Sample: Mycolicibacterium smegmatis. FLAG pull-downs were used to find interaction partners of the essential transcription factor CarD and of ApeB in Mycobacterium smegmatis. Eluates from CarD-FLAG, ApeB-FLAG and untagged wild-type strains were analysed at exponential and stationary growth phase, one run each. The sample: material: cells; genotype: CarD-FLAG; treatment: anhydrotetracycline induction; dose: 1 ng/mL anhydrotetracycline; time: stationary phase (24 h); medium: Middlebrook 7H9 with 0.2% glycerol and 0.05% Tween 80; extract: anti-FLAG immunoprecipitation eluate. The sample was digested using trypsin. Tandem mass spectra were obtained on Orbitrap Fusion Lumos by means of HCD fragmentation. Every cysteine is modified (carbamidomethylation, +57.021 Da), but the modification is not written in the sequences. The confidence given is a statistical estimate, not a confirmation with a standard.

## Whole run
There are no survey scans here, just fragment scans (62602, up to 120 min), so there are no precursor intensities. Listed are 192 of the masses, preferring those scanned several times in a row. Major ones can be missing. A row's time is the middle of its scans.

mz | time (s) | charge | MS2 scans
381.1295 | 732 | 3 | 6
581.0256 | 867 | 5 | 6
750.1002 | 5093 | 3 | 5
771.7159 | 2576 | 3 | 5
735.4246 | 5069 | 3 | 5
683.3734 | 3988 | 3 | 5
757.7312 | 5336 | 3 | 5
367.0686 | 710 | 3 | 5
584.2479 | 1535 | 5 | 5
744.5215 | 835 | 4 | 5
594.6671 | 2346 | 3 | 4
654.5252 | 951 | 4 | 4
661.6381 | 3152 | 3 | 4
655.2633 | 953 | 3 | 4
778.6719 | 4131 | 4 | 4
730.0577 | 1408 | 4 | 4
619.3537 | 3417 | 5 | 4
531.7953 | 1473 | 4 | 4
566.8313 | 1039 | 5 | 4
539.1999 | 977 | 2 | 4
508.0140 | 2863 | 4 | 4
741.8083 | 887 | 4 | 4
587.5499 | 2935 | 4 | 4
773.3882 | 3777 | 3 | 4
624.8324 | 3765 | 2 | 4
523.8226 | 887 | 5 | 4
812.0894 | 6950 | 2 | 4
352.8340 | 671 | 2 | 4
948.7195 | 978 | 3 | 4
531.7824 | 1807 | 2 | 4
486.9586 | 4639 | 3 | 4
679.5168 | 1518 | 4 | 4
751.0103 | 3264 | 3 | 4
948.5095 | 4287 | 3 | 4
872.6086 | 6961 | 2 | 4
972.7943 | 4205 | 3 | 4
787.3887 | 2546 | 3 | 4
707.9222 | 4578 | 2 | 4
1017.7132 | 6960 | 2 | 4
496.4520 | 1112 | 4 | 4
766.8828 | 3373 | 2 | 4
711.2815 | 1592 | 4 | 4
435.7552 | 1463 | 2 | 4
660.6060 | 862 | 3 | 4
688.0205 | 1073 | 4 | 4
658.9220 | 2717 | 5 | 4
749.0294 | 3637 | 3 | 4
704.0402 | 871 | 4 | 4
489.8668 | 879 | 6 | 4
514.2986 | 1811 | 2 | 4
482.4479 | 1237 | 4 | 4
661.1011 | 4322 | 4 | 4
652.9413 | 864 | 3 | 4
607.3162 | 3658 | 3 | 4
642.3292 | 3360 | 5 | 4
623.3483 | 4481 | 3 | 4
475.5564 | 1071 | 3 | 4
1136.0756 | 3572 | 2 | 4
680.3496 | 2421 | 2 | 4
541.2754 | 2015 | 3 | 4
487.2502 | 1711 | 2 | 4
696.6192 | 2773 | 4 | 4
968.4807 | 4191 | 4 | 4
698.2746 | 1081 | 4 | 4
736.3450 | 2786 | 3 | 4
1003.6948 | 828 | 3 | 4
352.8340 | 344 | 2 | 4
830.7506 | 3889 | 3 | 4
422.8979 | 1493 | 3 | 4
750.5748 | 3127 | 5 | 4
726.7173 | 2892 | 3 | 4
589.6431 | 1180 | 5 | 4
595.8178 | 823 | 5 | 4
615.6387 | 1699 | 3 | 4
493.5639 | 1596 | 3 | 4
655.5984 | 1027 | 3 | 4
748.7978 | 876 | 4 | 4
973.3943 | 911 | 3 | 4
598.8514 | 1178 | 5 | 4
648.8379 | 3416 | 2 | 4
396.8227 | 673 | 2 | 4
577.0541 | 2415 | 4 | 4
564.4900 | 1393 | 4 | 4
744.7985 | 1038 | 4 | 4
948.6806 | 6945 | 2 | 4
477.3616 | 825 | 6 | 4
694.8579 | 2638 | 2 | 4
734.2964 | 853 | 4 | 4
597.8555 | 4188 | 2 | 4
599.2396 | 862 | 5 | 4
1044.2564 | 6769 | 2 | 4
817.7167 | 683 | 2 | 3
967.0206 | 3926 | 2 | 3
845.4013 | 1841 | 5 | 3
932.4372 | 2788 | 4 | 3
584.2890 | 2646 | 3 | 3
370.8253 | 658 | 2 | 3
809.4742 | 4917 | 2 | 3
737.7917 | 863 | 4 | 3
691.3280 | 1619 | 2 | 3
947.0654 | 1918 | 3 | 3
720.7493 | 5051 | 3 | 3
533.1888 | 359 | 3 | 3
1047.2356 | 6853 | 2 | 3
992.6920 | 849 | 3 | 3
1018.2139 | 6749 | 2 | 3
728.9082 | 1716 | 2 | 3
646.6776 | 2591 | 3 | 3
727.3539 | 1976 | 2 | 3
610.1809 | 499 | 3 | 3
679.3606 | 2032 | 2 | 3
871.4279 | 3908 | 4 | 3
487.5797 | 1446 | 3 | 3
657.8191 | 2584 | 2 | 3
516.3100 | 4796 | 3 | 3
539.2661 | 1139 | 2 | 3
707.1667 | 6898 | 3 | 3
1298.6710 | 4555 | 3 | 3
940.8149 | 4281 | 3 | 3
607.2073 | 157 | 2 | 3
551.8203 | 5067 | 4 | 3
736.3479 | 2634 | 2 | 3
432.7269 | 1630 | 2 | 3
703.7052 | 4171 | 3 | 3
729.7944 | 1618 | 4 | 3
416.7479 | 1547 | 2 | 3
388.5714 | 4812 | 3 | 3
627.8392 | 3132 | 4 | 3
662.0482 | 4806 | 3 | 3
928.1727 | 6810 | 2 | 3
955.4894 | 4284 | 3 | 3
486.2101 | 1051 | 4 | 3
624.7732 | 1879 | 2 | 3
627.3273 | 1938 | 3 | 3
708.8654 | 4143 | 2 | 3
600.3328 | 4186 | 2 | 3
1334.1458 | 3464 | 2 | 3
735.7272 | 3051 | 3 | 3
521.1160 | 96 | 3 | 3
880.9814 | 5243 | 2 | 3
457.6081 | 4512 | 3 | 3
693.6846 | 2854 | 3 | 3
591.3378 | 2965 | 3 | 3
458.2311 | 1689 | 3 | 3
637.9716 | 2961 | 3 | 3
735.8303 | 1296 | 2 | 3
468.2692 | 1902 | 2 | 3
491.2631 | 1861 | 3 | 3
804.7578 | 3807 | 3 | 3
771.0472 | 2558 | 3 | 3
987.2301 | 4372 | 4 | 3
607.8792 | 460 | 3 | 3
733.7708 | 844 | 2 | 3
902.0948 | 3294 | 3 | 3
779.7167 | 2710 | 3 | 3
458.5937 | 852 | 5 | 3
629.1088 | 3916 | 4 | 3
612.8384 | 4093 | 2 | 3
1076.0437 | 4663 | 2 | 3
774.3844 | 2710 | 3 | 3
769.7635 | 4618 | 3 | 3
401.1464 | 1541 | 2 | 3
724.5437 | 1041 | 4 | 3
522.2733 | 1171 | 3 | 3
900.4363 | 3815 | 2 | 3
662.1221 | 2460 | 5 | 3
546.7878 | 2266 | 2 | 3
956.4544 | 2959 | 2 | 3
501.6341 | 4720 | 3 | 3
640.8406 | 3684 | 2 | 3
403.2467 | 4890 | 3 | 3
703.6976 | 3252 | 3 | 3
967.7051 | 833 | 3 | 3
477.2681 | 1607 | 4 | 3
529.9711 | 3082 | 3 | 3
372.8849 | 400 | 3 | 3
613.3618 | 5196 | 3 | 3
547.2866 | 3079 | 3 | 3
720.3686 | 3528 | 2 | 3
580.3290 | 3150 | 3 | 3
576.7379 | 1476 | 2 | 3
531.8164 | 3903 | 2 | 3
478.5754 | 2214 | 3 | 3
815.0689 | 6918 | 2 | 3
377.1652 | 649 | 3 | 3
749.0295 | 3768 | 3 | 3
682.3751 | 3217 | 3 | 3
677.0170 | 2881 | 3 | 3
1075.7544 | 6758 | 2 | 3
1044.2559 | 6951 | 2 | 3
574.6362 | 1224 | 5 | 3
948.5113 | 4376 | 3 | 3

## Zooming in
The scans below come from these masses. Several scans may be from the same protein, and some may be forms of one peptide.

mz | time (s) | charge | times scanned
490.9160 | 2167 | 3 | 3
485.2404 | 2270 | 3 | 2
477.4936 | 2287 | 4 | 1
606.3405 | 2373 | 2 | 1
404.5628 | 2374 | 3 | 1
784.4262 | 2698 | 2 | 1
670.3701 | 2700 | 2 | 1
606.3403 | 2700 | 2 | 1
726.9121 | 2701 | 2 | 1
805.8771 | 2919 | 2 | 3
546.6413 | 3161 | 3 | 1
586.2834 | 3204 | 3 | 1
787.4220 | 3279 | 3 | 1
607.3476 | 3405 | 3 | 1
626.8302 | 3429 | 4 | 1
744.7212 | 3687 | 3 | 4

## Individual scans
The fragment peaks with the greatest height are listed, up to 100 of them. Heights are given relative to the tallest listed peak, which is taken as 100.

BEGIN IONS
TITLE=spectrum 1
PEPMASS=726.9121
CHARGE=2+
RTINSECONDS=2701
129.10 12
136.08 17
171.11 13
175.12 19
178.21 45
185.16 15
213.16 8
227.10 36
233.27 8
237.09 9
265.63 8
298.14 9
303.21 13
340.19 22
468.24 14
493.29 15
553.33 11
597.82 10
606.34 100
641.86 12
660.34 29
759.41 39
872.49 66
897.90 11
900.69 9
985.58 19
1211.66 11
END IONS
Sequences that fit:
  LGAPEIIVNNEKR (0.99)
Annotation: 175.12 y1 +R | 303.21 y2 +K | 660.34 y5 +NNE | 759.41 y6 +V | 872.49 y7 +I | 985.58 y8 +I | 493.29 y8++ | 1211.66 y10 +PE | 606.34 y10++ | 641.86 y11++ +A | 171.11 b2 +LG | 468.24 b5 +APE | 597.82 y10-NH3++ | 185.16 int. IV-CO | 213.16 int. IV | 227.10 int. PE | 298.14 int. APE | 340.19 int. PEI

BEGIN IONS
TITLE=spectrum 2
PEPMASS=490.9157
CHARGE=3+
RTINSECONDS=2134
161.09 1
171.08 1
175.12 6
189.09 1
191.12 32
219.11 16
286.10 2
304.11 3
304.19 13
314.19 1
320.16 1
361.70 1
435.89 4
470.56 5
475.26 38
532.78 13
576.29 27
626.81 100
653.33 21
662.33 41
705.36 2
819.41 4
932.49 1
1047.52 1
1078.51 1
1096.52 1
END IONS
Sequences that fit:
  FATSDLNDLYRR (0.99)
Annotation: 175.12 y1 +R | 304.19 y4++ +LYR | 361.70 y5++ +D | 475.26 y7++ +LN | 532.78 y8++ +D | 576.29 y9++ +S | 626.81 y10++ +T | 662.33 y11++ +A | 219.11 b2 +FA | 320.16 b3 +T | 314.19 y2-NH3 | 705.36 y5-NH3 | 819.41 y6-NH3 | 932.49 y7-NH3 | 1047.52 y8-NH3 | 653.33 y11-H2O++ | 191.12 a2 | 161.09 int. TS-CO | 171.08 int. TS-H2O | 189.09 int. TS | 286.10 int. TSD-H2O | 304.11 int. TSD

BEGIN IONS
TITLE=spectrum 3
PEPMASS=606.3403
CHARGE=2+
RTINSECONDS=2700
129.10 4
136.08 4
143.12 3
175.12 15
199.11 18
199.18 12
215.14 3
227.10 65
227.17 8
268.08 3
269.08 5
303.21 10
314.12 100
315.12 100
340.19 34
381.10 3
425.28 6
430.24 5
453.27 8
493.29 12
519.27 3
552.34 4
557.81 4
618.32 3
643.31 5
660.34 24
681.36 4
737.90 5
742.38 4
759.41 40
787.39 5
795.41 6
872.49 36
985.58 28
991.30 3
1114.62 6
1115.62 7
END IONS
Relative to scan 1, the neutral mass is about 241.14 Da lighter. Shared peaks include that scan's y1, y2, y5, y6, y7, y8 and y8++. Shifted by that mass: that scan's b5 to 227.10 (b2 here).
Sequences that fit:
  PEIIVNNEKR (0.99)
Annotation: 175.12 y1 +R | 303.21 y2 +K | 660.34 y5 +NNE | 759.41 y6 +V | 872.49 y7 +I | 985.58 y8 +I | 493.29 y8++ | 1114.62 y9 +E | 557.81 y9++ | 227.10 b2 +PE | 340.19 b3 +I | 453.27 b4 +I | 552.34 b5 +V | 643.31 y5-NH3 | 742.38 y6-NH3 | 199.11 a2 | 425.28 a4 | 199.18 int. II-CO | 227.17 int. II | 1115.62 y9 isotope

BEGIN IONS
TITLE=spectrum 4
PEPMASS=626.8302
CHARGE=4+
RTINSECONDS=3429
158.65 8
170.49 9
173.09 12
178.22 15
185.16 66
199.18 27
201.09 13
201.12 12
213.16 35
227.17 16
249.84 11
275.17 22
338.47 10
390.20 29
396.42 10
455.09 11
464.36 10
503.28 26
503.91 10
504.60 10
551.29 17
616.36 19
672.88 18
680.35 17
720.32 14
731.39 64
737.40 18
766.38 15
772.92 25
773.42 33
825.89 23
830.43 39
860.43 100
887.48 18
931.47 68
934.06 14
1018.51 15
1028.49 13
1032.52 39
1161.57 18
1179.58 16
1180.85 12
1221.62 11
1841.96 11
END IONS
Sequences that fit:
  LIENFDIDAEAESLREVIRSGK (0.90)
Annotation: 672.88 y12++ | 737.40 y13++ +E | 772.92 y14++ +A | 830.43 y15++ +D | 227.17 b2 +LI | 199.18 a2 | 773.42 y14++ isotope
Likely co-fragmented peptide: LVTTTDAFTAEDLLDGAK, 3+, precursor 627.65. Ions: 213.16 b2 | 275.17 y3 | 390.20 y4 | 503.28 y5 | 616.36 y6 | 731.39 y7 | 860.43 y8 | 931.47 y9 | 1032.52 y10 | 1179.58 y11

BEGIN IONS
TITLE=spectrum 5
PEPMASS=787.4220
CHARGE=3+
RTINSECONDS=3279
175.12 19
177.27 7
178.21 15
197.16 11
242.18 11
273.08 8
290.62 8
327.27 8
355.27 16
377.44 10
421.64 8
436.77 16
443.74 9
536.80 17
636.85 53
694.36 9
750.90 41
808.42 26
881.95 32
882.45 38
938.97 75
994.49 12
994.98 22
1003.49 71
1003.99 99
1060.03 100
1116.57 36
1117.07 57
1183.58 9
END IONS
Sequences that fit:
  KLIENFDIDAEAESLREVIR (0.99)
Annotation: 175.12 y1 +R | 436.77 y7++ | 536.80 y9++ +AE | 636.85 y11++ +AE | 694.36 y12++ +D | 750.90 y13++ +I | 808.42 y14++ +D | 881.95 y15++ +F | 938.97 y16++ +N | 1003.49 y17++ +E | 1060.03 y18++ +I | 1116.57 y19++ +L | 242.18 b2 +KL | 355.27 b3 +I | 994.49 y17-H2O++ | 994.98 y17-NH3++ | 327.27 a3 | 882.45 y15++ isotope | 1003.99 y17++ isotope | 1117.07 y19++ isotope

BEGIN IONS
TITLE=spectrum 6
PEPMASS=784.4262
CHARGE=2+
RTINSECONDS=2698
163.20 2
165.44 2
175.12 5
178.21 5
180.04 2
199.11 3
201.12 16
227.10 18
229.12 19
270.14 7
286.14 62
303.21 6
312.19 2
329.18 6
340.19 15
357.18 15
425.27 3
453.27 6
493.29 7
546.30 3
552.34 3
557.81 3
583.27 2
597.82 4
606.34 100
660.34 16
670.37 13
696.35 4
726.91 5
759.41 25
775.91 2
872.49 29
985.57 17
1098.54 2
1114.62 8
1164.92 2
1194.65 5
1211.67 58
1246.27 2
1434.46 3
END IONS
Against scan 1, the neutral mass is about 115.03 Da heavier. Recurring here: scan 1's y2, y5, y6, y7, y8, y8++, y10 and y10++. Moved by the same mass: scan 1's b2 to 286.14 (b3 here), b5 to 583.27 (b6 here).
Sequences that fit:
  DLGAPEIIVNNEKR (0.99)
Annotation: 175.12 y1 +R | 303.21 y2 +K | 546.30 y4 +NE | 660.34 y5 +N | 759.41 y6 +V | 872.49 y7 +I | 985.57 y8 +I | 493.29 y8++ | 1114.62 y9 +E | 557.81 y9++ | 1211.67 y10 +P | 606.34 y10++ | 670.37 y12++ +GA | 726.91 y13++ +L | 229.12 b2 +DL | 286.14 b3 +G | 357.18 b4 +A | 583.27 b6 +PE | 696.35 b7 +I | 1194.65 y10-NH3 | 597.82 y10-NH3++ | 201.12 a2 | 329.18 a4 | 775.91 prec-NH3++ | 199.11 int. PE-CO | 227.10 int. PE | 340.19 int. PEI | 453.27 int. PEII | 552.34 int. PEIIV

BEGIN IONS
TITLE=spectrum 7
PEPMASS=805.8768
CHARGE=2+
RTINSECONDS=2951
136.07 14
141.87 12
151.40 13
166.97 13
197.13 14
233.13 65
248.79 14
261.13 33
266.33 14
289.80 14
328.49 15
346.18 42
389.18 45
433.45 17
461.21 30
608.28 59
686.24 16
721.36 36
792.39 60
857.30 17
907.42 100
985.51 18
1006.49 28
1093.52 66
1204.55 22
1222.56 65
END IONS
Sequences that fit:
  M(+15.99)LQESVDALFDNGR (0.99)
Annotation: 346.18 y3 +NGR | 461.21 y4 +D | 608.28 y5 +F | 721.36 y6 +L | 792.39 y7 +A | 907.42 y8 +D | 1006.49 y9 +V | 1093.52 y10 +S | 1222.56 y11 +E | 261.13 b2 +M(+15.99)L | 389.18 b3 +Q | 1204.55 y11-H2O | 197.13 b2-CH4SO | 233.13 a2

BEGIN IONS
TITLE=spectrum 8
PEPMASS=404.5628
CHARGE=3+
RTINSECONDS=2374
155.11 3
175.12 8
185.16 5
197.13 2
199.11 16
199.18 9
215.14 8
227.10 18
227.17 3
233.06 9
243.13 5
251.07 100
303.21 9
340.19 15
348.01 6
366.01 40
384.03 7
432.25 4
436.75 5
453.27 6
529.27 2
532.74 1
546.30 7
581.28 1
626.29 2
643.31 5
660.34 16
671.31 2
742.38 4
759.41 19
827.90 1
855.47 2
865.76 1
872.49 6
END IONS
The same neutral mass as scan 3, in a different charge state, but 5 min earlier. Recurring here: that scan's b2, b3, b4, y1, y2, y5, y6 and y7.
Sequences that fit:
  PEIIVNNEKR (0.99)
Annotation: 175.12 y1 +R | 303.21 y2 +K | 432.25 y3 +E | 546.30 y4 +N | 660.34 y5 +N | 759.41 y6 +V | 872.49 y7 +I | 436.75 y7++ | 227.10 b2 +PE | 340.19 b3 +I | 453.27 b4 +I | 529.27 y4-NH3 | 643.31 y5-NH3 | 742.38 y6-NH3 | 855.47 y7-NH3 | 199.11 a2 | 199.18 int. II-CO | 215.14 int. EI-CO | 227.17 int. II | 243.13 int. EI

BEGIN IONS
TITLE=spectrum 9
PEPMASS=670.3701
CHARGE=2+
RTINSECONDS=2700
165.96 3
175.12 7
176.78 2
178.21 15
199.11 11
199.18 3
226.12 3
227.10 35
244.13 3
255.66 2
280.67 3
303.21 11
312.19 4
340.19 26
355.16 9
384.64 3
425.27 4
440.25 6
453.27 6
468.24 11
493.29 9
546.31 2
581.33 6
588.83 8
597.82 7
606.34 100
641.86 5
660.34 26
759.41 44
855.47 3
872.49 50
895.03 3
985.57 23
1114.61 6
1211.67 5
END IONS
Compared with scan 1, the neutral mass is about 113.08 Da lighter. Shared peaks include that scan's y5, y6, y7, y8, y8++, y10, y10++ and y11++. Shifted by that mass: that scan's b5 to 355.16 (b4 here).
Sequences that fit:
  GAPEIIVNNEKR (0.99)
Annotation: 175.12 y1 +R | 303.21 y2 +K | 660.34 y5 +NNE | 759.41 y6 +V | 872.49 y7 +I | 985.57 y8 +I | 493.29 y8++ | 1114.61 y9 +E | 1211.67 y10 +P | 606.34 y10++ | 641.86 y11++ +A | 226.12 b3 +GAP | 355.16 b4 +E | 468.24 b5 +I | 581.33 b6 +I | 855.47 y7-NH3 | 597.82 y10-NH3++ | 440.25 a5 | 199.11 int. PE-CO | 227.10 int. PE | 340.19 int. PEI | 453.27 int. PEII

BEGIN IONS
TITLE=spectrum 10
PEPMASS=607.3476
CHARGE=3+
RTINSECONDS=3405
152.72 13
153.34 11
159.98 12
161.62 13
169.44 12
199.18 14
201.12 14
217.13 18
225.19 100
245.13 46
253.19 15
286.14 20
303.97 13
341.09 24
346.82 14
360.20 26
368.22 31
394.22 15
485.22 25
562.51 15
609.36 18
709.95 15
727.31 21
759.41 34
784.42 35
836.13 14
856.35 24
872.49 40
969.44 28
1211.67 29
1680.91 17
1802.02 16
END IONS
Sequences that fit:
  (+26.02)-LIDLGAPEIIVNNEKR (0.30)
Annotation: 759.41 y6 | 872.49 y7 +I | 1211.67 y10 +PEI | 784.42 y14++ | 1680.91 y15 +I | 253.19 b2 +(+26.02)-LI | 368.22 b3 +D | 609.36 b6 +LGA | 225.19 a2 | 286.14 int. DLG

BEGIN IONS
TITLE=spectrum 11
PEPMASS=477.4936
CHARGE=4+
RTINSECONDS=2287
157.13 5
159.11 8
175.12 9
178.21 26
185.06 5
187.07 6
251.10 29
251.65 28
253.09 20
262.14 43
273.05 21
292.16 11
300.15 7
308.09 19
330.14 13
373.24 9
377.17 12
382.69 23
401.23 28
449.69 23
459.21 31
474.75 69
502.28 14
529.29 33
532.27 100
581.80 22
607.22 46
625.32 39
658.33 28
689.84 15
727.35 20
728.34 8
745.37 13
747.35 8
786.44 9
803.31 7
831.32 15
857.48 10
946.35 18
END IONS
Sequences that fit:
  RMLQESVDALFDNGRR (0.99)
Annotation: 175.12 y1 +R | 502.28 y4 +NGR | 251.65 y4++ | 382.69 y6++ +FD | 474.75 y8++ +AL | 532.27 y9++ +D | 581.80 y10++ +V | 625.32 y11++ +S | 689.84 y12++ +E | 401.23 b3 +RML | 529.29 b4 +Q | 658.33 b5 +E | 745.37 b6 +S | 300.15 y5-H2O++ | 747.35 y6-NH3 | 727.35 b6-H2O | 728.34 b6-NH3 | 373.24 a3 | 187.07 int. DA

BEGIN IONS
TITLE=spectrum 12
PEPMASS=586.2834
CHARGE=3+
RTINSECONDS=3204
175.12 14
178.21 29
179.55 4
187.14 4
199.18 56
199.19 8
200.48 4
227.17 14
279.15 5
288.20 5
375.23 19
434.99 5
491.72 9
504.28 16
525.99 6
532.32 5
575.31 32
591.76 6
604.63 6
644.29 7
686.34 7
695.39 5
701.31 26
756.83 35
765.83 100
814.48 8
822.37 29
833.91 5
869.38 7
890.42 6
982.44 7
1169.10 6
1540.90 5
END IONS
Sequences that fit:
  LIENFDIDAEAESLR + a sodium ion in place of a proton (+21.982 Da) (site open) (0.90)
Annotation: 175.12 y1 +R | 288.20 y2 +L | 375.23 y3 +S | 504.28 y4 +E | 575.31 y5 +A | 890.42 y8 +DAE | 644.29 y11++ +FD(+21.98)I | 701.31 y12++ +N | 765.83 y13++ +E | 822.37 y14++ +I | 227.17 b2 +LI | 982.44 b8 | 279.15 y5-H2O++ | 686.34 y6-H2O | 756.83 y13-H2O++ | 199.18 a2

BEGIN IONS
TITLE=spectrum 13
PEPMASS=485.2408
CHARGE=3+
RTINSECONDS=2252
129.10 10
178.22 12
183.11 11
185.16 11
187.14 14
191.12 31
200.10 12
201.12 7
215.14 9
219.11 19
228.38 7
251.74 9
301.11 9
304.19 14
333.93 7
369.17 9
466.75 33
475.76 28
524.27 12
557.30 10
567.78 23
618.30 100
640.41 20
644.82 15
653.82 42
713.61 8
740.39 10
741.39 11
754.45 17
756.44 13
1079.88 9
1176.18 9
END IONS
Relative to scan 2, the neutral mass is about 17.02 Da lighter. The peaks in common include scan 2's b2 and y4++. Shifted by that mass, divided by the ion's charge: scan 2's y7++ to 466.75, y8++ to 524.27, y9++ to 567.78, y10++ to 618.30, y11++ to 653.82.
Sequences that fit:
  FATSDLN(-17.03)DLYRR (0.70)
Annotation: 304.19 y4++ | 466.75 y7++ +LN(-17.03)D | 524.27 y8++ +D | 567.78 y9++ +S | 618.30 y10++ +T | 653.82 y11++ +A | 219.11 b2 +FA | 644.82 y11-H2O++ | 191.12 a2

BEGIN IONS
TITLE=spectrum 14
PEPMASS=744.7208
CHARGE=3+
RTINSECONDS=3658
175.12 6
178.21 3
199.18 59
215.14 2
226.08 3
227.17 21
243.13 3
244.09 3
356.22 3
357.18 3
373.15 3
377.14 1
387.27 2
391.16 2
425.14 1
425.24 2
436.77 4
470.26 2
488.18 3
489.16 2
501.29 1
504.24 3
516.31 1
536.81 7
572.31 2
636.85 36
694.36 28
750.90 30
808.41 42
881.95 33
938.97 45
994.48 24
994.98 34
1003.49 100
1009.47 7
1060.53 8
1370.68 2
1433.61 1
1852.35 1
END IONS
Relative to scan 5, this peptide measures about 128.10 Da lighter. Recurring here: scan 5's y9++, y11++, y12++, y13++, y14++, y15++, y16++ and y17++.
Sequences that fit:
  LIENFDIDAEAESLREVIR (0.99)
Annotation: 175.12 y1 +R | 387.27 y3 +VI | 516.31 y4 +E | 436.77 y7++ +SLR | 501.29 y8++ +E | 536.81 y9++ +A | 636.85 y11++ +AE | 694.36 y12++ +D | 750.90 y13++ +I | 808.41 y14++ +D | 881.95 y15++ +F | 938.97 y16++ +N | 1003.49 y17++ +E | 227.17 b2 +LI | 356.22 b3 +E | 470.26 b4 +N | 1370.68 y12-NH3 | 994.48 y17-H2O++ | 994.98 y17-NH3++ | 199.18 a2 | 215.14 int. IE-CO | 226.08 int. EN-H2O | 243.13 int. IE | 244.09 int. EN | 357.18 int. IEN | 373.15 int. ENF-H2O | 377.14 int. NFD | 391.16 int. ENF | 504.24 int. IENF

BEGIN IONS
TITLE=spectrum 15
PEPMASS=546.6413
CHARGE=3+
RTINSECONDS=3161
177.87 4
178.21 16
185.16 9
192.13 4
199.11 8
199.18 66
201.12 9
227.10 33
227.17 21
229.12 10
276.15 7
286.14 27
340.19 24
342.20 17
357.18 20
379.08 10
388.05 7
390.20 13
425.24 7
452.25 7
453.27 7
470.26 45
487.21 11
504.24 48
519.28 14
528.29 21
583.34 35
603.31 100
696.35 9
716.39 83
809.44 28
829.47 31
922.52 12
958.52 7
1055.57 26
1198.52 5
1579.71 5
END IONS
Sequences that fit:
  LIDLGAPEIIVNNEK (0.99)
Annotation: 276.15 y2 +EK | 390.20 y3 +N | 504.24 y4 +N | 603.31 y5 +V | 716.39 y6 +I | 829.47 y7 +I | 958.52 y8 +E | 1055.57 y9 +P | 528.29 y9++ | 227.17 b2 +LI | 342.20 b3 +D | 583.34 b6 +LGA | 809.44 b8 +PE | 922.52 b9 +I | 487.21 y4-NH3 | 519.28 y9-H2O++ | 199.18 a2 | 199.11 int. PE-CO | 201.12 int. ID-CO | 227.10 int. PE | 229.12 int. ID | 286.14 int. DLG | 340.19 int. PEI | 357.18 int. DLGA | 453.27 int. PEII

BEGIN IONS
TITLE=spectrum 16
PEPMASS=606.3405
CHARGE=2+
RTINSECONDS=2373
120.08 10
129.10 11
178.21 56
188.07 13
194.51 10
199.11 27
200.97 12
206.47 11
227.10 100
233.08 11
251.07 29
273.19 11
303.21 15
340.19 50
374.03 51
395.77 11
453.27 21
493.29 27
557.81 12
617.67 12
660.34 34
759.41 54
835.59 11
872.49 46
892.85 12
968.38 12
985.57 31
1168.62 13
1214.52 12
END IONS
The same neutral mass as scan 8, at another charge and at about the same time. Recurring here: scan 8's b2, b3, b4, y2, y5, y6 and y7.
Sequences that fit:
  PEIIVNNEKR (0.99)
Annotation: 303.21 y2 +KR | 660.34 y5 +NNE | 759.41 y6 +V | 872.49 y7 +I | 985.57 y8 +I | 493.29 y8++ | 557.81 y9++ +E | 227.10 b2 +PE | 340.19 b3 +I | 453.27 b4 +I | 199.11 a2

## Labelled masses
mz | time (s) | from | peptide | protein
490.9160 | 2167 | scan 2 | FATSDLNDLYRR | rpoC
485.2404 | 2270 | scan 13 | FATSDLN(-17.03)DLYRR (uncertain) | rpoC, if the peptide is right
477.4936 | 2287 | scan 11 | RMLQESVDALFDNGRR | rpoC
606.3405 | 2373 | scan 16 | PEIIVNNEKR | rpoC
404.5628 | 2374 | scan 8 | PEIIVNNEKR | rpoC
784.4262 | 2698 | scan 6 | DLGAPEIIVNNEKR | rpoC
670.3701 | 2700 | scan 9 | GAPEIIVNNEKR | rpoC
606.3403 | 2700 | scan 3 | PEIIVNNEKR | rpoC
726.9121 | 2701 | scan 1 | LGAPEIIVNNEKR | rpoC
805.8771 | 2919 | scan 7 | M(+15.99)LQESVDALFDNGR | rpoC
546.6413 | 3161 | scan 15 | LIDLGAPEIIVNNEK | rpoC
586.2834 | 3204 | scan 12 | LIENFDIDAEAESLR and a sodium ion in place of a proton (+21.982 Da), position not fixed by the fragments | rpoC
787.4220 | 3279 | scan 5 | KLIENFDIDAEAESLREVIR | rpoC
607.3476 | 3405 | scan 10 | (+26.02)-LIDLGAPEIIVNNEKR (only a guess) | rpoC, if the peptide is right
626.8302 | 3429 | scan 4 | LIENFDIDAEAESLREVIRSGK | rpoC
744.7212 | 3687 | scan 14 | LIENFDIDAEAESLREVIR | rpoC

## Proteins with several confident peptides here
- Scans 1, 2, 3, 4, 5, 6, 7, 8, 9, 11, 12, 14, 15 and 16: 12 peptides of DNA-directed RNA polymerase subunit beta' (rpoC, A0QS66). These scans cover residues 263-285, 335-346 and 357-387 of its 1317 residues. Scans 10 and 13 may belong here too.